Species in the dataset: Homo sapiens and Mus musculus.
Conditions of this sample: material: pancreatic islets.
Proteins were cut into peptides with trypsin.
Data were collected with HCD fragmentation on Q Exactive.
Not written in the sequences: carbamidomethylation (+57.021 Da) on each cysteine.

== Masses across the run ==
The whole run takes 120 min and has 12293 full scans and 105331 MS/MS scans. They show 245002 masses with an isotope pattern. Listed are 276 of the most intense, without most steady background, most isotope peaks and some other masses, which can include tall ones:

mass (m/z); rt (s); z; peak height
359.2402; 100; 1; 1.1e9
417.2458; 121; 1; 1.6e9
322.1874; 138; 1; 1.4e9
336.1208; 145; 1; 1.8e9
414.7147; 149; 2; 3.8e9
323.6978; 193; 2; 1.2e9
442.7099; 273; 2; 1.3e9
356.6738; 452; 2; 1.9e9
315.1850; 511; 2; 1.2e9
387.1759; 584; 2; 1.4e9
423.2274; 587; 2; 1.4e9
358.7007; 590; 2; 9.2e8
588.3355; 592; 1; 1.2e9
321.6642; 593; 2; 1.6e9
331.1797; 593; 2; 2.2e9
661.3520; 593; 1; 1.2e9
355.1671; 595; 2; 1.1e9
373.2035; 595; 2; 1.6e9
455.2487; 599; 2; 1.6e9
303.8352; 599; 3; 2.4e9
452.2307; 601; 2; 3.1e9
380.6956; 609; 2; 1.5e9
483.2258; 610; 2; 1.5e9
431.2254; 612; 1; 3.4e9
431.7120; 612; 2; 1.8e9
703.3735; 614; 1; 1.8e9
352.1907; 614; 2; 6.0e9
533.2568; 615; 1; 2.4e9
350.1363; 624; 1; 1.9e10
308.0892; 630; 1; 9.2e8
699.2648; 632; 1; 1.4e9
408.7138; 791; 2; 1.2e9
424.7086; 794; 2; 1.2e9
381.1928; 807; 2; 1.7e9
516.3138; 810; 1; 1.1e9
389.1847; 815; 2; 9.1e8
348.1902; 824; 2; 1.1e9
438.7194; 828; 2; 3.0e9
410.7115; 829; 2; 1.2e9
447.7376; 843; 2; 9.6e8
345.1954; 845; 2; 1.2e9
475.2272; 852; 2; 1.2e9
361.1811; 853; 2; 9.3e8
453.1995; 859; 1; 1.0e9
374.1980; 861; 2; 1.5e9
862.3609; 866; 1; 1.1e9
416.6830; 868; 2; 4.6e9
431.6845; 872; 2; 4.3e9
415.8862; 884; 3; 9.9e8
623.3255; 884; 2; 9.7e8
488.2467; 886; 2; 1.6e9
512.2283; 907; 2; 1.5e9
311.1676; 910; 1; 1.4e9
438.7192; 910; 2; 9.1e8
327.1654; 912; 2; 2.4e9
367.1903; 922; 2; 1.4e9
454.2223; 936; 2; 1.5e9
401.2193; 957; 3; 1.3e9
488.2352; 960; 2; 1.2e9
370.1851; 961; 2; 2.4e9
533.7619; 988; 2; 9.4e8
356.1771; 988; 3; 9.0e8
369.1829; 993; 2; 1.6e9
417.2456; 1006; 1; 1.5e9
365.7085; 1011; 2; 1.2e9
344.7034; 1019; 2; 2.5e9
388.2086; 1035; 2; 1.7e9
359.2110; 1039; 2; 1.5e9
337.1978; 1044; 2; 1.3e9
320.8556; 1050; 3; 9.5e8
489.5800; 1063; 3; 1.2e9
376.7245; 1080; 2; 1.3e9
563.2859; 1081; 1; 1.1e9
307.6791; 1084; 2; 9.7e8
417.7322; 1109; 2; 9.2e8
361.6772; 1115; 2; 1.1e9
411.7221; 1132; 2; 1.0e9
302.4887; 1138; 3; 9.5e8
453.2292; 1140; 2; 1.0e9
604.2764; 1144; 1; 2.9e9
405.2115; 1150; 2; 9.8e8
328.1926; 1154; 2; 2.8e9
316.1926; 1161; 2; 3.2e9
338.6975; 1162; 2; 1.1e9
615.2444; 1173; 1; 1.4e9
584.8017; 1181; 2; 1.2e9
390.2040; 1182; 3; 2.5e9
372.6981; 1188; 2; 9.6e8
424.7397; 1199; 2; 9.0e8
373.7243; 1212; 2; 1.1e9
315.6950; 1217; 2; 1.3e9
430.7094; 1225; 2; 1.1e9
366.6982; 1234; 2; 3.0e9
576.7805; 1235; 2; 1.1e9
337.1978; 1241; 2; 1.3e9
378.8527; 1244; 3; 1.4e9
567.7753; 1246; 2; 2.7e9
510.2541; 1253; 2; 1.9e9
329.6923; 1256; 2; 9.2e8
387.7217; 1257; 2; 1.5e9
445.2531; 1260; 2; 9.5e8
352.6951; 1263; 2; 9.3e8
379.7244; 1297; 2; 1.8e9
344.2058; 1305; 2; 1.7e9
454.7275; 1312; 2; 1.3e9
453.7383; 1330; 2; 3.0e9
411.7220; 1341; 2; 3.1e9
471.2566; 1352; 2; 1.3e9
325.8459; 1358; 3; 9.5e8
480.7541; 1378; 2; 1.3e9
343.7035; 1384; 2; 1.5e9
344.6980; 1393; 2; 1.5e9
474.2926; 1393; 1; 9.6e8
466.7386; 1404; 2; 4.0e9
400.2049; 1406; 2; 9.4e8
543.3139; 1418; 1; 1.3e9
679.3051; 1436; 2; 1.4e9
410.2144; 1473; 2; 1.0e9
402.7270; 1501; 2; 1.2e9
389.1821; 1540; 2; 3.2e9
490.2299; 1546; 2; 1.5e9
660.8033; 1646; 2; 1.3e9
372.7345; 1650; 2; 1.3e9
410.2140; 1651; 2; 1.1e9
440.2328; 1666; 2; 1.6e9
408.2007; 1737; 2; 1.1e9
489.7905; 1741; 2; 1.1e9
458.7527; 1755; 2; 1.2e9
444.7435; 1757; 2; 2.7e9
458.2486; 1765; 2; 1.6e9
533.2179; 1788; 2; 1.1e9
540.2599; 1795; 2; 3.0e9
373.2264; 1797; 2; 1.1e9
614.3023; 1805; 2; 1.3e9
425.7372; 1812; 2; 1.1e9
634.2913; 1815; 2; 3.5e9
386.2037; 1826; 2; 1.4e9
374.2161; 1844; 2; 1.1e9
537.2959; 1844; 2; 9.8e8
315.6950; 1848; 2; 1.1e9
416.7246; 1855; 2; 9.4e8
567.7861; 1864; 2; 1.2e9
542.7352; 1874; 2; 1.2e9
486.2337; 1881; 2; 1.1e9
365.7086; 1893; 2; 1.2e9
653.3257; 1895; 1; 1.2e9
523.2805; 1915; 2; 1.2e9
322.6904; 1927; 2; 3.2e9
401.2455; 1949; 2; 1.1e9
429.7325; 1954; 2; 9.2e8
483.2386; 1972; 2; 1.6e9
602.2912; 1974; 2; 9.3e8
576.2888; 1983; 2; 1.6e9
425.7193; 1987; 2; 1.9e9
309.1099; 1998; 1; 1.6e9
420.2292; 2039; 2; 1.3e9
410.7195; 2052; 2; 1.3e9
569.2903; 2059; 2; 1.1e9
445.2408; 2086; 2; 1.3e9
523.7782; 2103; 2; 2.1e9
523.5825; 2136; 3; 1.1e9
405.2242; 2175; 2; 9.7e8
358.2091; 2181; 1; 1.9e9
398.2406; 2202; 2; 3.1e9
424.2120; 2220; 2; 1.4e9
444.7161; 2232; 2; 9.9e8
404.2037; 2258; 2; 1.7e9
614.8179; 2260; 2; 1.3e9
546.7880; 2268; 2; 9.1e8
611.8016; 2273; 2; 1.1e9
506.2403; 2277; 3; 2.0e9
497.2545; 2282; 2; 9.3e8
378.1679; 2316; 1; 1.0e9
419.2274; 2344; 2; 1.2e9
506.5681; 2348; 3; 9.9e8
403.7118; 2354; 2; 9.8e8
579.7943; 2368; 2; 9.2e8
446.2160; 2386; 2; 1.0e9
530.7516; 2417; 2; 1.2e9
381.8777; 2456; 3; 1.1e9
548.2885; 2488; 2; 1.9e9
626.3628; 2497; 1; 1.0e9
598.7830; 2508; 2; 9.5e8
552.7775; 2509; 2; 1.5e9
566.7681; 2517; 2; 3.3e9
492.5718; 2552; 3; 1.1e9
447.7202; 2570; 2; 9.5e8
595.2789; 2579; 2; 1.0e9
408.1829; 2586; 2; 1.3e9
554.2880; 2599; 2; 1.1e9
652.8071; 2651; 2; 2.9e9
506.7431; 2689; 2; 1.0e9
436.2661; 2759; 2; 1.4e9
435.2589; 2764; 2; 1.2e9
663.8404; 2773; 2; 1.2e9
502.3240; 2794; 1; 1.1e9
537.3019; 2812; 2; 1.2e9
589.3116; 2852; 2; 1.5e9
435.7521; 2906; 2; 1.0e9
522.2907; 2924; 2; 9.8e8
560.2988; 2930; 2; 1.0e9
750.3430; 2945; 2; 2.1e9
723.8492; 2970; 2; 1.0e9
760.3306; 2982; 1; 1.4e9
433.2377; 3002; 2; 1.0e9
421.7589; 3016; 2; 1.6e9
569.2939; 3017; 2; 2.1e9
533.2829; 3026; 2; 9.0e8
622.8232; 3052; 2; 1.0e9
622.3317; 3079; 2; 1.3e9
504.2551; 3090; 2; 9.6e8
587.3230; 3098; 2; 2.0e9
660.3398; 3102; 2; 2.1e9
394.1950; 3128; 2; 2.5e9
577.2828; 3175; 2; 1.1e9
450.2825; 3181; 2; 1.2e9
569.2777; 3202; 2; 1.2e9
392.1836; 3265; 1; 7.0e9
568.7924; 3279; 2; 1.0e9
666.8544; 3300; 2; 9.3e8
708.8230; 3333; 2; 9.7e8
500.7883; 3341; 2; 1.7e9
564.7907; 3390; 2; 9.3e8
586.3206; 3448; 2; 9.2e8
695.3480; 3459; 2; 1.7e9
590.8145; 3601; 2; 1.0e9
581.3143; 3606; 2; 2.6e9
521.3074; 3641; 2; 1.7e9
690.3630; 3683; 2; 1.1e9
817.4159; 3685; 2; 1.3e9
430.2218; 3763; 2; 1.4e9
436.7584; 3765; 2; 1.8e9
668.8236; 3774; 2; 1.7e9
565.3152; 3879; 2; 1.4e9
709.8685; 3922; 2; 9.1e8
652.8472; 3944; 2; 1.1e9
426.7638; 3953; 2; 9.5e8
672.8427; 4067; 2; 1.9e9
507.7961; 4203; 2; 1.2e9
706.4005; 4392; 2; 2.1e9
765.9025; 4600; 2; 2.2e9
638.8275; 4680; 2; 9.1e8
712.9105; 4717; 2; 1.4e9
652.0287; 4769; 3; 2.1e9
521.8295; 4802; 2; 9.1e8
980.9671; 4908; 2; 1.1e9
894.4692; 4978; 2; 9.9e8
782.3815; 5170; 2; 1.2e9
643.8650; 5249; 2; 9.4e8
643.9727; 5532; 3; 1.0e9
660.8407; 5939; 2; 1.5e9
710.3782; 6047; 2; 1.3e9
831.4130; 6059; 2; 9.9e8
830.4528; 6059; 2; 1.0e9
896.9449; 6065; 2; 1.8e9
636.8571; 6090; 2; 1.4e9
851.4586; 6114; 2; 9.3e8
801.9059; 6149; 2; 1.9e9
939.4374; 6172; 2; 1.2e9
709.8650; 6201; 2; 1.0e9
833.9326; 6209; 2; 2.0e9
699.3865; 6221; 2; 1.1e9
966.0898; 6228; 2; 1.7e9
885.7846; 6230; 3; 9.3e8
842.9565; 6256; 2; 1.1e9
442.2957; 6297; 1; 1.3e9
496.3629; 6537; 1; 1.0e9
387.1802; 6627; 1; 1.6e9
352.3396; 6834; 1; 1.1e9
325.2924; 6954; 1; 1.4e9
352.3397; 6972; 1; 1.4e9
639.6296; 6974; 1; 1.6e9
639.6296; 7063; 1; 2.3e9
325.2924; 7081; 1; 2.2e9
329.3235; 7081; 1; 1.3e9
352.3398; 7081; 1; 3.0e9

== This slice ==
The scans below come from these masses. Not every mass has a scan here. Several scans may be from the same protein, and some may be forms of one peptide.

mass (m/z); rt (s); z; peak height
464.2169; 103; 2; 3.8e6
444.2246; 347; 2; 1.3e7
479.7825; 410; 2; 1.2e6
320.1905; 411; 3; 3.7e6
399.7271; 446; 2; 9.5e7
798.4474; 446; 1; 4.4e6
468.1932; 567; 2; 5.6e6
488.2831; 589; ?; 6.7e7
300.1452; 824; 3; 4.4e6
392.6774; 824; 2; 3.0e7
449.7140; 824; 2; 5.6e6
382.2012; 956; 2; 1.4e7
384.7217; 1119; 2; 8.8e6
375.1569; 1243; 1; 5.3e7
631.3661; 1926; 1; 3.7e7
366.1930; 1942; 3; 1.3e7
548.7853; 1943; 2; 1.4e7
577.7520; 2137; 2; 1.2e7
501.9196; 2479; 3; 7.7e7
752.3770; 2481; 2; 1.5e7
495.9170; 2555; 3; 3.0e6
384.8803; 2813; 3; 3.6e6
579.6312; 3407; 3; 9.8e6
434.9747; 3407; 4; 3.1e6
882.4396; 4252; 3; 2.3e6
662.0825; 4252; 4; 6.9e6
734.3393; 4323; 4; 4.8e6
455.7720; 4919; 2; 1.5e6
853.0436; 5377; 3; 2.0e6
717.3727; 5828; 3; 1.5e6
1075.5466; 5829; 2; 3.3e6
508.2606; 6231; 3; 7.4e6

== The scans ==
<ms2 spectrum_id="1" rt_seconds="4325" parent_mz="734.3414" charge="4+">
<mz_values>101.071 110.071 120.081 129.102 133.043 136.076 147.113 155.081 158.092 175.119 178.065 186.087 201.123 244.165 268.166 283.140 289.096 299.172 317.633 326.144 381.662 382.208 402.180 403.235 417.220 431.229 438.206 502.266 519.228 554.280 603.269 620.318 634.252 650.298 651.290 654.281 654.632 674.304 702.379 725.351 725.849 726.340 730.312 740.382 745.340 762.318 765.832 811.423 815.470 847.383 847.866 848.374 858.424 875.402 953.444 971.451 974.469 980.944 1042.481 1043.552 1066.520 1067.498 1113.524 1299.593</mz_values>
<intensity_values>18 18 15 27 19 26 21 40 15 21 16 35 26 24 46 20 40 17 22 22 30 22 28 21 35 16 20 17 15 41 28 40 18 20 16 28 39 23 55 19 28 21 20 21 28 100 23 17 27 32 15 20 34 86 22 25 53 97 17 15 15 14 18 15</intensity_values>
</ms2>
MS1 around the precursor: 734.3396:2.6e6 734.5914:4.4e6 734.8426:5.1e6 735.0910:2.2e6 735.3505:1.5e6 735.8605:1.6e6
Hits: not identified

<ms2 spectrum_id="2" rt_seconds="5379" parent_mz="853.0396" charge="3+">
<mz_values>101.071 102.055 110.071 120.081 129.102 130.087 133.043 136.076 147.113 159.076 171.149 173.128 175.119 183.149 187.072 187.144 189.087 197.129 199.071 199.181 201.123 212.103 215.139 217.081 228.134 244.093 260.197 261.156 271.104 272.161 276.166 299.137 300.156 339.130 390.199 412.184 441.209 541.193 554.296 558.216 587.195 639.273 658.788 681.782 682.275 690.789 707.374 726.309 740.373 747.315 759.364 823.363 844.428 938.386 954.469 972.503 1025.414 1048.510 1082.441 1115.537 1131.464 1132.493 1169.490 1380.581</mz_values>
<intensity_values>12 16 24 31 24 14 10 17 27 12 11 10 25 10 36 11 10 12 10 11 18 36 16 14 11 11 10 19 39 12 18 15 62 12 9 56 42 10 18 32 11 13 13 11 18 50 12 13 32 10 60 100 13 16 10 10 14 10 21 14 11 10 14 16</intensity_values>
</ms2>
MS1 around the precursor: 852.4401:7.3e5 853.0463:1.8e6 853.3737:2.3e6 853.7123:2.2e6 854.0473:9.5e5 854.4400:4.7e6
Hits:
  GELLGCFGLTEPNSGSDPSSM[+15.9949]ETR (prob. 0.90)
Ion assignments:
ion	m/z
y1	175.12
y2	276.17
y5	639.27
y6	726.31
y7	823.36
y7++	412.18
y8	938.39
y9	1025.41
y10	1082.44
y13	1380.58
y13++	690.79
b2	187.07
b3	300.16
b10	1048.51
y7-CH4SO	759.36
y13-CH4SO++	658.79
y13-H2O++	681.78
y13-NH3++	682.28
a2	159.08
a3	272.16
int. LT-CO	187.14
int. LT-H2O	197.13
int. PN	212.10
int. LT	215.14
int. PNS	299.14
int. PNSGSD	558.22
imm. E	102.06
imm. F	120.08
imm. C(cam)	133.04

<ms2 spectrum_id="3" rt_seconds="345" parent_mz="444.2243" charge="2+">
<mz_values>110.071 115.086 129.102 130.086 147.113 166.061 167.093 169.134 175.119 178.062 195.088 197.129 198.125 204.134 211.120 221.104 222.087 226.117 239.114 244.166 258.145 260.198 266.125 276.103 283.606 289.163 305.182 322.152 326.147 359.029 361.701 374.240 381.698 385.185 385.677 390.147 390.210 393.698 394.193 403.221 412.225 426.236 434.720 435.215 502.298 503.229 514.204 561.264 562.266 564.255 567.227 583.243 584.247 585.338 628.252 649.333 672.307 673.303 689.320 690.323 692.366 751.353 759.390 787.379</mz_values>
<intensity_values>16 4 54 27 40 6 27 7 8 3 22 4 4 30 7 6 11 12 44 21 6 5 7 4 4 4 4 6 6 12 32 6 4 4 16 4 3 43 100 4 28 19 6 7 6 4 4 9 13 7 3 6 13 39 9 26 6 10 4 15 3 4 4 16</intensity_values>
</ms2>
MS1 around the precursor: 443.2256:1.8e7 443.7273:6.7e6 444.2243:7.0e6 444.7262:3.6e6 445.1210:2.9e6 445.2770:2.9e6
Hits:
  THM[+15.9949]QNIK (prob. 0.99)
Ion assignments:
ion	m/z
y1	147.11
y2	260.20
y3	374.24
y4	502.30
y5	649.33
y6++	393.70
b2	239.11
b4	514.20
b5	628.25
y1-H2O	129.10
y1-NH3	130.09
y5-CH4SO	585.34
y6-CH4SO++	361.70
y6-NH3++	385.19
b2-H2O	221.10
b3-CH4SO	322.15
b5-CH4SO	564.26
a2	211.12
precursor-CH4SO++	412.23
precursor-H2O++	435.22
int. M[+15.9949]QNI	503.23
imm. H	110.07

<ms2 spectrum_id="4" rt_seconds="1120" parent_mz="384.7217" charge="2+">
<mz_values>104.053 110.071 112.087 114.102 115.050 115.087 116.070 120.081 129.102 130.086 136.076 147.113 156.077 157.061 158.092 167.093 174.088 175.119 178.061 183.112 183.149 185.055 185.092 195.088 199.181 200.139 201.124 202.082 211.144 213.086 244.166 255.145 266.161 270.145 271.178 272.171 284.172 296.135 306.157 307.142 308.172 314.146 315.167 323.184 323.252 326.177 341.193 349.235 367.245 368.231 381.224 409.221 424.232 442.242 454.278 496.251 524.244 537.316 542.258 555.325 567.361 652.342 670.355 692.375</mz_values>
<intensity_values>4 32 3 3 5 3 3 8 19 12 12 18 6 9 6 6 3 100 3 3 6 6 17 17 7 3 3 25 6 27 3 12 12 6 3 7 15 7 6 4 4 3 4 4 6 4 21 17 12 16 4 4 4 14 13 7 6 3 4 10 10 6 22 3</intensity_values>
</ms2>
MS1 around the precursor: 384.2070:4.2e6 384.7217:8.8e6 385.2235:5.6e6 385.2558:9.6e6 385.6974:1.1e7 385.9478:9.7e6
Hits:
  SNLLGHK (prob. 0.85)
  GGVTLGHK (prob. 0.10)
Ion assignments for the leading candidate:
ion	m/z
y1	147.11
y2	284.17
y3	341.19
y4	454.28
y5	567.36
b2	202.08
b3	315.17
y1-H2O	129.10
y1-NH3	130.09
y2-H2O	266.16
y3-H2O	323.18
b2-NH3	185.06
a2	174.09
int. LGH	308.17
imm. H	110.07

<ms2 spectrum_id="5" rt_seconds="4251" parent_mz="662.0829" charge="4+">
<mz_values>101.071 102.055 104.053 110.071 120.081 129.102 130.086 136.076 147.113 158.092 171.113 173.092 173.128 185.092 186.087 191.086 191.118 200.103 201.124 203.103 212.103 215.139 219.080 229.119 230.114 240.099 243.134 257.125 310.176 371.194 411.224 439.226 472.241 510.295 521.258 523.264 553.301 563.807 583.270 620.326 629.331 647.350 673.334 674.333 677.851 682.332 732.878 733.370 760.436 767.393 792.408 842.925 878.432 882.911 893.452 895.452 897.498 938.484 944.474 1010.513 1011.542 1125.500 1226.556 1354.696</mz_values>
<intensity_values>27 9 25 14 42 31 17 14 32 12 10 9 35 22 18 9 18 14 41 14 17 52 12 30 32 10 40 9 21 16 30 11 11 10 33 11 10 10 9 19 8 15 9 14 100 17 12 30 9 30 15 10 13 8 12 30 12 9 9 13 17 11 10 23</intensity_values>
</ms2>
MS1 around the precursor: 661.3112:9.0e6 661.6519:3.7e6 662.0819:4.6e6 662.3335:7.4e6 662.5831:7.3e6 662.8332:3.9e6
Hits:
  LEQTVSMATTTQPMTQHLHVTYK (prob. 0.99)
Ion assignments:
ion	m/z
y1	147.11
y2	310.18
y3	411.22
y4	510.30
y5	647.35
y6	760.44
y7	897.50
y9++	563.81
y10++	629.33
y11	1354.70
y11++	677.85
y13++	792.41
y14++	842.93
y15++	893.45
b2	243.13
b3	371.19
b4	472.24
y1-H2O	129.10
y1-NH3	130.09
y10-H2O++	620.33
y12-H2O++	732.88
y12-NH3++	733.37
b5-H2O	553.30
a2	215.14
int. AT	173.09
int. TV-CO	173.13
int. TT-H2O	185.09
int. SM-CO	191.09
int. TV	201.12
int. TT	203.10
int. QT-H2O	212.10
int. SM	219.08
int. QT	230.11
imm. Q	101.07
imm. E	102.06
imm. M	104.05
imm. H	110.07
imm. Y	136.08

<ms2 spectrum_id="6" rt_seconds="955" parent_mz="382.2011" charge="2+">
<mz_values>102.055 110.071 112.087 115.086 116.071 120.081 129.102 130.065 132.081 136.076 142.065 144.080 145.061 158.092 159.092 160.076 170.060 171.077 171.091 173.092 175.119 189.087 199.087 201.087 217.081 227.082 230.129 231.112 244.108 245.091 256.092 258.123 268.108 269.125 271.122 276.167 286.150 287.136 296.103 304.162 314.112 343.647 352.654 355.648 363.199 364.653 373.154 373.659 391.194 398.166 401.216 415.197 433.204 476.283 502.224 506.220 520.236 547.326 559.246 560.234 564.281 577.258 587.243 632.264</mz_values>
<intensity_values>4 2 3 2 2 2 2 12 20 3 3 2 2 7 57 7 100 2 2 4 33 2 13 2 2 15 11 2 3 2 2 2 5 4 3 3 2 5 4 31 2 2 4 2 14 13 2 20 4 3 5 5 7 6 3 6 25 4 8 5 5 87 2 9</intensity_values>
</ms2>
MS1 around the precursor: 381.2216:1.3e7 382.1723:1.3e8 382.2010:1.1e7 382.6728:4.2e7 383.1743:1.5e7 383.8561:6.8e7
Hits:
  ESALSTR (prob. 0.90)
Ion assignments:
ion	m/z
y1	175.12
y2	276.17
y3	363.20
y4	476.28
b2	217.08
y1-NH3	158.09
y4-NH3++	230.13
a1	102.06
a2	189.09
imm. R-NH3	112.09

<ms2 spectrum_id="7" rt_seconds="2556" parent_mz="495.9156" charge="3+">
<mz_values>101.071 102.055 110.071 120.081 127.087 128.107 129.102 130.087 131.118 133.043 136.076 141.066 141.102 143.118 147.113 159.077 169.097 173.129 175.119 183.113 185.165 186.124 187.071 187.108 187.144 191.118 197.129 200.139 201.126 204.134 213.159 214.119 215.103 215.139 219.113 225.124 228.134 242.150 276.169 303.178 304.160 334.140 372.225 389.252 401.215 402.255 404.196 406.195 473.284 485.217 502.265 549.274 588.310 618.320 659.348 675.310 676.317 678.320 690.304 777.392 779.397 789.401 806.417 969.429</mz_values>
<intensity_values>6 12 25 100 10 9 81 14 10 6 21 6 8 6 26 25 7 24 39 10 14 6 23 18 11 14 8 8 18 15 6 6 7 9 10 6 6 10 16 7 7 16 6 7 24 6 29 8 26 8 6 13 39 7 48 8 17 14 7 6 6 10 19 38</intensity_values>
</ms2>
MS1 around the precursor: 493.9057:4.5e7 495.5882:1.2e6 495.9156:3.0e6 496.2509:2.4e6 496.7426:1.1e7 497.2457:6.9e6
Hits:
  IQFKPD[-18.0106]DGTTPER (prob. 0.45)
  IQFKPDD[-18.0106]GTTPER (prob. 0.35)
  IQFKPDDGT[-18.0106]TPER (prob. 0.10)
Ion assignments for the leading candidate:
ion	m/z
y1	175.12
y2	304.16
y3	401.22
y4	502.27
y9	969.43
y9++	485.22
b2	242.15
y12-NH3++	678.32
b2-NH3	225.12
imm. Q	101.07
imm. E	102.06
imm. F	120.08

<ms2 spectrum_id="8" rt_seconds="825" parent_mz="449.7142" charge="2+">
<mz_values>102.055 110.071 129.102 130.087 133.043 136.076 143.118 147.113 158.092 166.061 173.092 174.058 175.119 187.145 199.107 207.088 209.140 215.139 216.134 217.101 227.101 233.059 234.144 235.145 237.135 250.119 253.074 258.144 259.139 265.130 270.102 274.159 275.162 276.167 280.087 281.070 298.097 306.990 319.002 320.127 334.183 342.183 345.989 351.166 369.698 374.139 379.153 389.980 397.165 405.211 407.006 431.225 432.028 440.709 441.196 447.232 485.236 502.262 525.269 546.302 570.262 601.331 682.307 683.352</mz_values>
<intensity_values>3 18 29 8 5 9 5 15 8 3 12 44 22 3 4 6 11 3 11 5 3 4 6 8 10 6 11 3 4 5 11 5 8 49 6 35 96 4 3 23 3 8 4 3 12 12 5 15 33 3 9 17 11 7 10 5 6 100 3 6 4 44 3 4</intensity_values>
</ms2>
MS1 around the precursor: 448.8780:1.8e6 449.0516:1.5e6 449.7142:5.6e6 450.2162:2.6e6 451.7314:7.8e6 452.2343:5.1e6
Hits:
  CHVPETR (prob. 0.99)
Ion assignments:
ion	m/z
y1	175.12
y2	276.17
y3	405.21
y4	502.26
y5	601.33
y6++	369.70
b2	298.10
b3	397.17
y1-NH3	158.09
y2-NH3	259.14
y4-NH3	485.24
b2-H2O	280.09
b3-H2O	379.15
a1	133.04
a2	270.10
precursor-H2O++	440.71
precursor-NH3++	441.20
int. PE-CO	199.11
int. HV-CO	209.14
int. PE	227.10
int. HV	237.14
imm. E	102.06
imm. H	110.07

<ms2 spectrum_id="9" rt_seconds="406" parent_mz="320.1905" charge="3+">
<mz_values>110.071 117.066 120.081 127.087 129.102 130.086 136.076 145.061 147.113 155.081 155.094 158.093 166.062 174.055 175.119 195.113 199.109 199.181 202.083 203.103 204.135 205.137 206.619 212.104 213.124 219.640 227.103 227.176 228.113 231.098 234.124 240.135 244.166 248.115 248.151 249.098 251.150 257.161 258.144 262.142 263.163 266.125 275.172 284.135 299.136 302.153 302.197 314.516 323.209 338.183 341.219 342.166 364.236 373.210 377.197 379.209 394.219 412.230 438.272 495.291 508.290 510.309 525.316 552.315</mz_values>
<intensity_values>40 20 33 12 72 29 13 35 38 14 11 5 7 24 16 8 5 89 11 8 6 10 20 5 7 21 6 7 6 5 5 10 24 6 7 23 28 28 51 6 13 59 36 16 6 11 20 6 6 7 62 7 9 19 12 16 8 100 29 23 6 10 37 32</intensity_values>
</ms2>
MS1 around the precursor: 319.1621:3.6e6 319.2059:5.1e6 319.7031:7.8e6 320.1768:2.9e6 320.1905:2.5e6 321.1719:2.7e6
Hits:
  KTEVKPEK (prob. 0.90)
Ion assignments:
ion	m/z
y1	147.11
y3	373.21
y4++	251.15
y1-H2O	129.10
y1-NH3	130.09
y2-H2O	258.14
b2-NH3	213.12
b3-NH3	342.17
precursor-NH3+++	314.52
Another precursor seems to contribute: SGGPPPK (2+, m/z 320.18): b2 145.06, b3 202.08, y2 244.17, b4 299.14, y3 341.22, y4 438.27, y5 495.29, y6 552.32

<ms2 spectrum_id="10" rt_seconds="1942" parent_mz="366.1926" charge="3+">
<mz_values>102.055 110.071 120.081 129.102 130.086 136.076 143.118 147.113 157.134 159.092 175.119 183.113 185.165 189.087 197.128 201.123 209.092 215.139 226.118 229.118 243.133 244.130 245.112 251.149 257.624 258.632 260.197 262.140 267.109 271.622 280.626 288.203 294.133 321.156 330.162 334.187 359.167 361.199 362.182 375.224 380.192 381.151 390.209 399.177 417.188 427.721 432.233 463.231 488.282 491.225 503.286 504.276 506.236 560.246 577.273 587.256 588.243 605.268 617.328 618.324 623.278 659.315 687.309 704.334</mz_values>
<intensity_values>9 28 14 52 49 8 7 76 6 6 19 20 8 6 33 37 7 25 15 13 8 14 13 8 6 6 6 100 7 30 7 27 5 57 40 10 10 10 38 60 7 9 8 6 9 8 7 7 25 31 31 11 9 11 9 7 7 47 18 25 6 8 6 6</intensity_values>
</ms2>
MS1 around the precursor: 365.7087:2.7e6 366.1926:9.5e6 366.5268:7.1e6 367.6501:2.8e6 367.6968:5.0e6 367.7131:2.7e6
Hits:
  ELHENVLDK (prob. 0.99)
Ion assignments:
ion	m/z
y1	147.11
y2	262.14
y3	375.22
y7++	427.72
b2	243.13
b3	380.19
b5	623.28
y1-H2O	129.10
y1-NH3	130.09
y2-H2O	244.13
y2-NH3	245.11
b3-H2O	362.18
b4-H2O	491.23
b5-H2O	605.27
b6-H2O	704.33
a1	102.06
a2	215.14
int. LD-CO	201.12
int. LD	229.12
int. LH	251.15
int. HE	267.11
int. HEN	381.15
imm. H	110.07

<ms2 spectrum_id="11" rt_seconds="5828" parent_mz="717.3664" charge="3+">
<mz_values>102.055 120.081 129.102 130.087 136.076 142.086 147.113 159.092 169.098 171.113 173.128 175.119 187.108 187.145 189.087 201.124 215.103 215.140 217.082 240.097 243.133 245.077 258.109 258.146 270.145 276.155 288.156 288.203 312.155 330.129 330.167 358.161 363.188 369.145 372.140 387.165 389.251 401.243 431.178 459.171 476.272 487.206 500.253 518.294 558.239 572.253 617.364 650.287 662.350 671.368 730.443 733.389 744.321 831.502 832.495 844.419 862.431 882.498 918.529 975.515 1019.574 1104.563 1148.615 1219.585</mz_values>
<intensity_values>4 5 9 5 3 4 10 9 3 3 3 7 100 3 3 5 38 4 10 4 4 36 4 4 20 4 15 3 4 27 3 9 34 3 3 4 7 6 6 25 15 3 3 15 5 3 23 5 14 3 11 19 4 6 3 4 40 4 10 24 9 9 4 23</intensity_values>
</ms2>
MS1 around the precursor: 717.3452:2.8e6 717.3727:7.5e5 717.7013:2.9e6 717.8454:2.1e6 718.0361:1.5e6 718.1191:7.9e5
Hits:
  SSLLSEEQQETSTLVETIR (prob. 0.99)
Ion assignments:
ion	m/z
y1	175.12
y2	288.20
y3	389.25
y4	518.29
y5	617.36
y6	730.44
y7	831.50
y8	918.53
y9	1019.57
y10	1148.62
b3	288.16
b4	401.24
b3-H2O	270.15
imm. E	102.06
Another precursor seems to contribute: DVDEIEAWISEK (2+, m/z 717.34): y1 147.11, b2 215.10, y2 276.16, b3 330.13, y3 363.19, b4 459.17, y4 476.27, b5 572.25, y5 662.35, y6 733.39, y7 862.43, y8 975.52, y9 1104.56, y10 1219.59

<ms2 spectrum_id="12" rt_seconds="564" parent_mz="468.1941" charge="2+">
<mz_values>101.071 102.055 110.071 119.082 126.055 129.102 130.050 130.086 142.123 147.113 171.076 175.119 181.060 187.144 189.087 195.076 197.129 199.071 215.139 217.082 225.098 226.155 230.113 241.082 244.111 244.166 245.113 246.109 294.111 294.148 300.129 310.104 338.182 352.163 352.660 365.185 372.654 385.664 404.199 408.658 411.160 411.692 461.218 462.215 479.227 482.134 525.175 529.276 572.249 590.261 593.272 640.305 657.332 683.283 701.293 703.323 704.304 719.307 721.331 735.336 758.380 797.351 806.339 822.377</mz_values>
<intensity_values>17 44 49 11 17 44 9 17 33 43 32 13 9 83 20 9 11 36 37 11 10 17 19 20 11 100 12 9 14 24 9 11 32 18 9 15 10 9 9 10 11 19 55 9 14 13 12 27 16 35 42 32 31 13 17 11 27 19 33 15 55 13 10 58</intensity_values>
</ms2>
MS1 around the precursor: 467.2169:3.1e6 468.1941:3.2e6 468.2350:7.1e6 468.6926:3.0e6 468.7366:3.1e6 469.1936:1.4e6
Hits:
  ESEEGCPK (prob. 0.99)
Ion assignments:
ion	m/z
y1	147.11
y2	244.17
y3	404.20
y4	461.22
y5	590.26
y6	719.31
y7	806.34
b2	217.08
y1-H2O	129.10
y1-NH3	130.09
y2-H2O	226.16
y5-H2O	572.25
y6-H2O	701.29
b2-H2O	199.07
a1	102.06
a2	189.09
Another precursor seems to contribute: ITQNNAM[+15.9949]K (2+, m/z 468.23): b2 215.14, y2 294.15, y3 365.19, y4 479.23, y5 593.27, y6 721.33, y7 822.38

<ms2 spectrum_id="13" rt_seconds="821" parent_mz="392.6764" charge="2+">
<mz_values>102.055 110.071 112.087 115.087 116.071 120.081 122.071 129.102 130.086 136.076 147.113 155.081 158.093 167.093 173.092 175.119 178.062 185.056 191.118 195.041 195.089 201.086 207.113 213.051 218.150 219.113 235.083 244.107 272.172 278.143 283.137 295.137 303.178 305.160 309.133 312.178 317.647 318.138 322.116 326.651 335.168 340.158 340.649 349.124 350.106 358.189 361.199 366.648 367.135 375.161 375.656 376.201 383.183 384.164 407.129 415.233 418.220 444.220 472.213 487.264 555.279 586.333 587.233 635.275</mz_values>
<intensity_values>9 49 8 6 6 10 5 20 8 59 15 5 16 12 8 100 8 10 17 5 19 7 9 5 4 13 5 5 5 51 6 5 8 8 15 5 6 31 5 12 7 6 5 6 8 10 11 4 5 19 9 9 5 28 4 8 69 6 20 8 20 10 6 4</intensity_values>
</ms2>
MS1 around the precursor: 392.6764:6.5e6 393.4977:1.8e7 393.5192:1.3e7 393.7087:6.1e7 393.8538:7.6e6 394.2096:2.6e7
Hits:
  HGGDGWR (prob. 0.90)
Ion assignments:
ion	m/z
y1	175.12
y2	361.20
y3	418.22
b2	195.09
b4	367.14
y1-NH3	158.09
b4-H2O	349.12
a2	167.09
precursor-NH3++	384.16
imm. H	110.07
imm. R-NH3	112.09

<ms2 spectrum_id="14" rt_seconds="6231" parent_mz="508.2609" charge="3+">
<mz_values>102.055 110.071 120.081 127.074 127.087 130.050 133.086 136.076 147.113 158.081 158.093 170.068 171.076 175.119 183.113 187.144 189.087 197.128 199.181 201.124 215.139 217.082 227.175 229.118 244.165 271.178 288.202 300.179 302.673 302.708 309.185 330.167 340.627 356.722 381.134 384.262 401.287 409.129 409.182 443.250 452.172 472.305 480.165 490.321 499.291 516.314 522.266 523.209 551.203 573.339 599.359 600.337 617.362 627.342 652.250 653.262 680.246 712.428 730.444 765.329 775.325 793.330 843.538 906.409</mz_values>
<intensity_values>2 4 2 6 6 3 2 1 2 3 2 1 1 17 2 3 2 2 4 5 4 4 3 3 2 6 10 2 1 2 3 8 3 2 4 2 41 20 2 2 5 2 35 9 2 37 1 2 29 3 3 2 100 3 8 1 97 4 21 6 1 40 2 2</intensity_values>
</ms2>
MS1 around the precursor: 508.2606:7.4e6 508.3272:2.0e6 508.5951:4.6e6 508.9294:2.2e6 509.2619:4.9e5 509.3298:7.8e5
Hits:
  CQ[-17.0265]HAAEIITDLLR (prob. 0.75)
  something else (prob. 0.25)
Ion assignments:
ion	m/z
y1	175.12
y2	288.20
y3	401.29
y4	516.31
y5	617.36
y5++	309.19
y6	730.44
y7	843.54
b3	409.13
b4	480.17
b5	551.20
b6	680.25
b6++	340.63
b7	793.33
b8	906.41
y1-NH3	158.09
y2-NH3	271.18
y3-NH3	384.26
y4-NH3	499.29
y5-NH3	600.34
y5-H2O++	300.18
y6-H2O	712.43
y6-H2O++	356.72
b7-H2O	775.33
a3	381.13
a4	452.17
a5	523.21
a6	652.25
int. IT-CO	187.14
int. TD-CO	189.09
int. IT-H2O	197.13
int. II-CO	199.18
int. DL-CO	201.12
int. IT	215.14
int. TD	217.08
int. II	227.18
int. DL	229.12
int. ITD	330.17
int. HAAE	409.18
int. IITD	443.25
imm. E	102.06
imm. H	110.07

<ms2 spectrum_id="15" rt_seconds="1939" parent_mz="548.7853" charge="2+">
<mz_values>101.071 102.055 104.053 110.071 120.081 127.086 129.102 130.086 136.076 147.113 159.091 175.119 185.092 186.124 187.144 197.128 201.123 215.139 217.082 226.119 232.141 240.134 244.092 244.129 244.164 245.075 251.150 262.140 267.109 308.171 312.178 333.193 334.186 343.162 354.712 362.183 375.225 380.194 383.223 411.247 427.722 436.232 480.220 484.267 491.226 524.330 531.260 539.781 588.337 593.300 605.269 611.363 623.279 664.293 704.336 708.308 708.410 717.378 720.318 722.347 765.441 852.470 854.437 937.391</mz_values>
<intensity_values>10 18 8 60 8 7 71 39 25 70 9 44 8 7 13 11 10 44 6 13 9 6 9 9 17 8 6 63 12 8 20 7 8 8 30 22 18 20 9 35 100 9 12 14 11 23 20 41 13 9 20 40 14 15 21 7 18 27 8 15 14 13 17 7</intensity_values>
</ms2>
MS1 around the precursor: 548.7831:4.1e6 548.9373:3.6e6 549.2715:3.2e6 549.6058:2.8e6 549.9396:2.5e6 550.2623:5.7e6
Same neutral mass as scan 10, at another charge and at about the same time. Shared peaks include scan 10's b3, b5, y1, y2, y3 and y7++.
Hits:
  ELHENVLDK (prob. 0.99)
Ion assignments:
ion	m/z
y1	147.11
y2	262.14
y3	375.23
y5	588.34
y6	717.38
y7	854.44
y7++	427.72
y8++	484.27
b3	380.19
b5	623.28
b6	722.35
y1-H2O	129.10
y1-NH3	130.09
y2-H2O	244.13
b3-H2O	362.18
b4-H2O	491.23
b5-H2O	605.27
b6-H2O	704.34
a1	102.06
a2	215.14
precursor-H2O++	539.78
int. EN	244.09
int. LH	251.15
int. HE	267.11
int. ENV	343.16
int. HENV	480.22
imm. H	110.07

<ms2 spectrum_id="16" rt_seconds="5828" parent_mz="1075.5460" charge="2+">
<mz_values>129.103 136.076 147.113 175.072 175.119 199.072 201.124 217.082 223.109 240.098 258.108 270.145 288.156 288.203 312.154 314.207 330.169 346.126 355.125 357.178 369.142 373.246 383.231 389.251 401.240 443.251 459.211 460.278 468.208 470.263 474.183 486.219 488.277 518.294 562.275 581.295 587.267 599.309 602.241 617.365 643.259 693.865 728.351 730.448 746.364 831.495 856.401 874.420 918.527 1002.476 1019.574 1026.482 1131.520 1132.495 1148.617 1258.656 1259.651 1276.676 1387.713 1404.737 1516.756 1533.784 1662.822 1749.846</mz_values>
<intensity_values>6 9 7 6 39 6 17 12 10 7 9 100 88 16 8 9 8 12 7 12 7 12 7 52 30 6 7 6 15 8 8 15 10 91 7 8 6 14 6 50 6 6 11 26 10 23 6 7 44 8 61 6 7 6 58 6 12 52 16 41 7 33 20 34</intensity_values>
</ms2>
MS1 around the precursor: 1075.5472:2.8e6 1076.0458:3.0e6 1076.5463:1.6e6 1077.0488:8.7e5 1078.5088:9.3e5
The same neutral mass as scan 11, in a different charge state and at about the same time. Recurring here: that scan's y3, y4, y5, y6, y7, y8, y9 and y10.
Hits:
  SSLLSEEQQETSTLVETIR (prob. 0.99)
Ion assignments:
ion	m/z
y1	175.12
y2	288.20
y3	389.25
y4	518.29
y5	617.37
y6	730.45
y7	831.50
y8	918.53
y9	1019.57
y10	1148.62
y11	1276.68
y12	1404.74
y13	1533.78
y14	1662.82
y15	1749.85
b2	175.07
b3	288.16
b4	401.24
b5	488.28
b7	746.36
b8	874.42
b9	1002.48
b10	1131.52
y11-H2O	1258.66
y11-NH3	1259.65
y12-NH3	1387.71
y12-H2O++	693.87
y13-NH3	1516.76
b3-H2O	270.15
b4-H2O	383.23
b5-H2O	470.26
b6-H2O	599.31
b7-H2O	728.35
b8-H2O	856.40
a4	373.25
a5	460.28
int. SE-H2O	199.07
int. SL	201.12
int. SE	217.08
int. EQ-H2O	240.10
int. EQ	258.11
int. LSE-H2O	312.15
int. SLL	314.21
int. LSE	330.17
int. SEE	346.13
int. LLSE	443.25
int. LSEE	459.21
int. SEEQ	474.18

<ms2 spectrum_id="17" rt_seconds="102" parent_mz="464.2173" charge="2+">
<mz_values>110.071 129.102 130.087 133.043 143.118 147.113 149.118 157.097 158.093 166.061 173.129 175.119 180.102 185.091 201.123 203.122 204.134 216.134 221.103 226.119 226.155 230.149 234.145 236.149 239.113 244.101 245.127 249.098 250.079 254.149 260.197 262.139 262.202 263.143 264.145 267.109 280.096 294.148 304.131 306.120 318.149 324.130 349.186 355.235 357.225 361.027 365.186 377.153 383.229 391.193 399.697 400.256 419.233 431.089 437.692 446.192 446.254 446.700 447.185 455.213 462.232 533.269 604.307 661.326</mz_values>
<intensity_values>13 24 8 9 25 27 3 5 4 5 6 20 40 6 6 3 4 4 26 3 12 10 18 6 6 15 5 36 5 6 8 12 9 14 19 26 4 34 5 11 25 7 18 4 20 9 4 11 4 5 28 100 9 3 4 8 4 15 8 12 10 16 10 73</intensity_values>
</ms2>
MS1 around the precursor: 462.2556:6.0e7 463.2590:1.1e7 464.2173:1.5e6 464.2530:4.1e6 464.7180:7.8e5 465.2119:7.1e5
Hits:
  EHGAAASER (prob. 0.99)
Ion assignments:
ion	m/z
y1	175.12
y3	391.19
y4	462.23
y5	533.27
y6	604.31
y7	661.33
y8++	399.70
b2	267.11
b3	324.13
y1-NH3	158.09
b2-H2O	249.10
b3-H2O	306.12
b4-H2O	377.15
a2	239.11
precursor-H2O++	455.21
imm. H	110.07

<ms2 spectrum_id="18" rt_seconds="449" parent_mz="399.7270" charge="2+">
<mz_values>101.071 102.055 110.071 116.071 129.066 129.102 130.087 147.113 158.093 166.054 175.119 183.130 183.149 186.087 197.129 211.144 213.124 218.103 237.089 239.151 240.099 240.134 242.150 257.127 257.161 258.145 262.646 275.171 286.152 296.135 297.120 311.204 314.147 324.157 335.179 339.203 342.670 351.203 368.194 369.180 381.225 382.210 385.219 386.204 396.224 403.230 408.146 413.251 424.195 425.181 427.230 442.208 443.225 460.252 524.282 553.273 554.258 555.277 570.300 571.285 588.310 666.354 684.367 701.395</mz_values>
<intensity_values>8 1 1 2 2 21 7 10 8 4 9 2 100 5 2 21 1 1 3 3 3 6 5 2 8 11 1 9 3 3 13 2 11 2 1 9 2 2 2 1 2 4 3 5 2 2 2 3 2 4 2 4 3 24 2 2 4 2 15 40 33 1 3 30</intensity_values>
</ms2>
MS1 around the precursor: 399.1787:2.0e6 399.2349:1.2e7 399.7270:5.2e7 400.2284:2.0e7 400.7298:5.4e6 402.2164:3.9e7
Hits:
  PIQGQQK (prob. 0.99)
Ion assignments:
ion	m/z
y1	147.11
y2	275.17
y3	403.23
y4	460.25
y5	588.31
y6	701.40
y6++	351.20
b2	211.14
b3	339.20
b4	396.22
b5	524.28
y1-H2O	129.10
y1-NH3	130.09
y2-H2O	257.16
y2-NH3	258.15
y3-H2O	385.22
y3-NH3	386.20
y4-NH3	443.23
y5-NH3	571.29
y6-NH3	684.37
a2	183.15
int. QG-CO	158.09
int. QG	186.09
int. IQ	242.15
int. QGQ	314.15
int. IQGQ	427.23
int. QGQQ	442.21
imm. Q	101.07

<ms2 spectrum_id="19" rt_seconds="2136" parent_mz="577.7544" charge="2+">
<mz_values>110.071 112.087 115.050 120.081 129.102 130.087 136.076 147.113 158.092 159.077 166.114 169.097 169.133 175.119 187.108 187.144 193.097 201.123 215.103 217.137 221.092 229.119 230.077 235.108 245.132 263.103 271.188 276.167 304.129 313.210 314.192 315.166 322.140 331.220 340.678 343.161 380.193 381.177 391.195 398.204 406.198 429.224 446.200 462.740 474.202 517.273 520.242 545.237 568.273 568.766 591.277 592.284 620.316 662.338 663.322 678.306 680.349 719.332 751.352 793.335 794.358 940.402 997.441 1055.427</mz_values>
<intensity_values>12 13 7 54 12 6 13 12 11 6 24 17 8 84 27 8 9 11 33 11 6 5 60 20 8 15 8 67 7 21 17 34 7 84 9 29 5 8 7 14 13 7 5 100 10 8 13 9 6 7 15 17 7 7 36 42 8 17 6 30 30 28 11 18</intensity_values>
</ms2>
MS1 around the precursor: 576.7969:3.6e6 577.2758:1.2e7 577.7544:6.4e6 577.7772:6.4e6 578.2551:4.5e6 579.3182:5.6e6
Hits:
  VDFDSAEDTR (prob. 0.99)
Ion assignments:
ion	m/z
y1	175.12
y2	276.17
y3	391.20
y4	520.24
y5	591.28
y6	678.31
y7	793.34
y8	940.40
y9	1055.43
b2	215.10
y1-NH3	158.09
a2	187.11
imm. R-NH3	112.09
imm. F	120.08

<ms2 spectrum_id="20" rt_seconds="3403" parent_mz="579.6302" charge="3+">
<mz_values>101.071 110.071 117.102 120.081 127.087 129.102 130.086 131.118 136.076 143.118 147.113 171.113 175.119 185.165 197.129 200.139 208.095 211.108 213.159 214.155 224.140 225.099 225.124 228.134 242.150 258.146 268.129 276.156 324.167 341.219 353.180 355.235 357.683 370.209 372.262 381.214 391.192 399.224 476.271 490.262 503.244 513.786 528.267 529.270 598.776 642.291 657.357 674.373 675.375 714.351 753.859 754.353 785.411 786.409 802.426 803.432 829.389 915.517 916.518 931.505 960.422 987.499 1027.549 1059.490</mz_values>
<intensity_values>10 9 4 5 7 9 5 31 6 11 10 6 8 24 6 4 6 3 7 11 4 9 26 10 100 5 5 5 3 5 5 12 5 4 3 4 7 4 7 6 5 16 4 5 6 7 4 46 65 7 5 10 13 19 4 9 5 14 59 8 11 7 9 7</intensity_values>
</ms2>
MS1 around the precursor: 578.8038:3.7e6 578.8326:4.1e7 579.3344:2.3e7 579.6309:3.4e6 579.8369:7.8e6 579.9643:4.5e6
Hits:
  IVQLSHVMDSHVSER (prob. 0.99)
Ion assignments:
ion	m/z
y1	175.12
y3	391.19
y4	490.26
y6	714.35
y6++	357.68
y7	829.39
y8	960.42
y9	1059.49
y10++	598.78
y11++	642.29
b2	213.16
b3	341.22
y13-H2O++	753.86
y13-NH3++	754.35
a2	185.17
imm. Q	101.07
imm. H	110.07

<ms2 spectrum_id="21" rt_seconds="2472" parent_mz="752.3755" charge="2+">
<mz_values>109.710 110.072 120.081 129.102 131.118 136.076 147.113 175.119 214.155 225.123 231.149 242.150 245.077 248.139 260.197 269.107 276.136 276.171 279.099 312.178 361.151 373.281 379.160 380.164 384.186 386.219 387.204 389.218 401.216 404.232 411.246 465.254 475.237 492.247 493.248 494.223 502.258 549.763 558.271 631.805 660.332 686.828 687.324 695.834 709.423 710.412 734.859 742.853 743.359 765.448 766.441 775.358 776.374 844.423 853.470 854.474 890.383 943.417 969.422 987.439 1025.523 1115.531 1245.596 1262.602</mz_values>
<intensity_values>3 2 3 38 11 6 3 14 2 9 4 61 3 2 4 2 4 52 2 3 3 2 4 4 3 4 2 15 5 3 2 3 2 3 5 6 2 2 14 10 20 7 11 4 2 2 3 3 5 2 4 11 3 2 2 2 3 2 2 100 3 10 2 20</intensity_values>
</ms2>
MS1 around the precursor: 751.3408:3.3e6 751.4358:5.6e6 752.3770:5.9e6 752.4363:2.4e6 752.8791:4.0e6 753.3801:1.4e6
Hits:
  IQFKPDDGTTPER (prob. 0.99)
Ion assignments:
ion	m/z
y1	175.12
y3	401.22
y4	502.26
y6	660.33
y7	775.36
y8	890.38
y9	987.44
y9++	494.22
y10	1115.53
y10++	558.27
y11	1262.60
y11++	631.81
y12++	695.83
b2	242.15
b3	389.22
b7	844.42
y3-NH3	384.19
y9-H2O	969.42
y12-H2O++	686.83
y12-NH3++	687.32
b2-NH3	225.12
a2	214.16
int. QF-CO	248.14
int. QF	276.14
int. FK	276.17
int. QFK	404.23
imm. F	120.08

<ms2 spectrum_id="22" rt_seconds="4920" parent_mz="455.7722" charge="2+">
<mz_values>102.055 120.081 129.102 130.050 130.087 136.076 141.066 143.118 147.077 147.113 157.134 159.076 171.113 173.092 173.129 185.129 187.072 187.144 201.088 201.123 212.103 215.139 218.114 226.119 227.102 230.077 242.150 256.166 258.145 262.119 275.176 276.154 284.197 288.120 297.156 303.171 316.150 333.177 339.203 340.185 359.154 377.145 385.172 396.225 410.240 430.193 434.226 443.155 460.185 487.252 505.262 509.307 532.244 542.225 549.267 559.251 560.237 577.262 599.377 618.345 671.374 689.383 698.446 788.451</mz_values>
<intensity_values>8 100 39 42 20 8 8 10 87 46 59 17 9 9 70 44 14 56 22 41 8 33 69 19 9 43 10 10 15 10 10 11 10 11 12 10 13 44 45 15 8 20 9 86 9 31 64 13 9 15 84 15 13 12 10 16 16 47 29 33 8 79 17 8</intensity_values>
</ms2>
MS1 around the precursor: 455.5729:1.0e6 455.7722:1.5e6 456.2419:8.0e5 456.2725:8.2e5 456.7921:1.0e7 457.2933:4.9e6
Hits: no peptide assigned
A peptide near this m/z would explain some peaks: TVDNFVALATGEK (3+, m/z 455.57): y1 147.11, b2 201.12, y2 276.15, b3 316.15, y3 333.18, b4 430.19, y4 434.23, y5 505.26, b5 577.26, y6 618.35, y7 689.38, y8 788.45

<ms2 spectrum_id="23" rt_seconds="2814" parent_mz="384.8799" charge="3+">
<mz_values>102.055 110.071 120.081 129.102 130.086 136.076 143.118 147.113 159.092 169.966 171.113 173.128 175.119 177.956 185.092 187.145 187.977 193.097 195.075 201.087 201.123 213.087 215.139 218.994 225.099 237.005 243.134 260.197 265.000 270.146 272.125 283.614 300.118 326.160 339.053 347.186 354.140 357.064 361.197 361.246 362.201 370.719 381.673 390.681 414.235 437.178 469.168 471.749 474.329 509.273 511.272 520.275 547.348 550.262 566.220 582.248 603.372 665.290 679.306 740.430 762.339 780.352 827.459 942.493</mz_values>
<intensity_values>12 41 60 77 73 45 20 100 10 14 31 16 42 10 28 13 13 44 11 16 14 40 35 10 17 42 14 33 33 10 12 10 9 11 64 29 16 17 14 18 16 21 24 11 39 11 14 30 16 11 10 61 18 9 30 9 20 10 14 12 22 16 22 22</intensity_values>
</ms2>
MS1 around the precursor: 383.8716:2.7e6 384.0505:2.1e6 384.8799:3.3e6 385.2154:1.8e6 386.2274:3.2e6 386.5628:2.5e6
Hits:
  IPDSHEITLK (prob. 0.99)
Ion assignments:
ion	m/z
y1	147.11
y2	260.20
y3	361.25
y4	474.33
y5	603.37
y6	740.43
y6++	370.72
y7	827.46
y7++	414.24
y8	942.49
y8++	471.75
y9++	520.28
y9+++	347.19
b5	550.26
b6	679.31
y1-H2O	129.10
y1-NH3	130.09
y9-H2O++	511.27
int. PDS	300.12
int. SHE	354.14
int. PDSH	437.18
int. DSHE	469.17
int. PDSHE	566.22
imm. E	102.06
imm. H	110.07

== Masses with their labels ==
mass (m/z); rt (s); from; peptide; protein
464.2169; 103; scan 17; EHGAAASER; RBM27
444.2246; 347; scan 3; THM[+15.9949]QNIK; SEPTIN9
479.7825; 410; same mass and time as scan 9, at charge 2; KTEVKPEK; USP8
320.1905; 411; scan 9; KTEVKPEK; USP8
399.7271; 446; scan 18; PIQGQQK; SDHA
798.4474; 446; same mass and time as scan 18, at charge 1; PIQGQQK; SDHA
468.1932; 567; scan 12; ESEEGCPK; HTATSF1
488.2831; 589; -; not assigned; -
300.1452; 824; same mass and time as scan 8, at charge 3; CHVPETR; THOP1
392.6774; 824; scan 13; HGGDGWR; FBXO2
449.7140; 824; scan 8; CHVPETR; THOP1
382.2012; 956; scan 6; ESALSTR; PLEKHG3
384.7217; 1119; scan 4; SNLLGHK; USP8
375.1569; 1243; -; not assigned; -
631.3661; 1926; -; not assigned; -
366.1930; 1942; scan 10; ELHENVLDK; HTATSF1
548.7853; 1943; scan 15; ELHENVLDK; HTATSF1
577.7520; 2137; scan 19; VDFDSAEDTR; DENND4C
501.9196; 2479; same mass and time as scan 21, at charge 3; IQFKPDDGTTPER; FUBP1
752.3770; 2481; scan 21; IQFKPDDGTTPER; FUBP1
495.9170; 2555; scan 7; IQFKPD[-18.0106]DGTTPER (site uncertain); FUBP1
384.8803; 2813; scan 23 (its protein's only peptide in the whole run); IPDSHEITLK; WDR70 (rests on one peptide)
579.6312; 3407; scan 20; IVQLSHVMDSHVSER; PLEKHG3
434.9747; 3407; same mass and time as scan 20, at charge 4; IVQLSHVMDSHVSER; PLEKHG3
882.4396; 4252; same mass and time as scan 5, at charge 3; LEQTVSMATTTQPMTQHLHVTYK; THAP4
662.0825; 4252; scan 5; LEQTVSMATTTQPMTQHLHVTYK; THAP4
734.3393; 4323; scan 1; not assigned; -
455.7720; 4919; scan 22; not assigned; -
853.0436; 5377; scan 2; GELLGCFGLTEPNSGSDPSSM[+15.9949]ETR; GCDH
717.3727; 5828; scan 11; SSLLSEEQQETSTLVETIR; DENND4C
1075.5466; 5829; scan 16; SSLLSEEQQETSTLVETIR; DENND4C
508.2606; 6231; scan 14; CQ[-17.0265]HAAEIITDLLR (uncertain); FUBP1, if the peptide is right

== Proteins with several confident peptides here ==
- Scans 4 and 9: 2 peptides of Ubiquitin carboxyl-terminal hydrolase 8 (USP8, P40818). These scans cover residues 23-30 and 817-823 of its 1118 residues.
- Scans 6 and 20: 2 peptides of Pleckstrin homology domain-containing family G member 3 (PLEKHG3, A1L390). These scans cover residues 706-712 and 907-921 of its 1219 residues.
- Scans 10, 12 and 15: 2 peptides of 17S U2 SnRNP complex component HTATSF1 (HTATSF1, O43719). These scans cover residues 466-473 and 582-590 of its 755 residues.
- Scans 11, 16 and 19: 2 peptides of DENN domain-containing protein 4C (DENND4C, Q5VZ89). These scans cover residues 664-673 and 1798-1816 of its 1909 residues.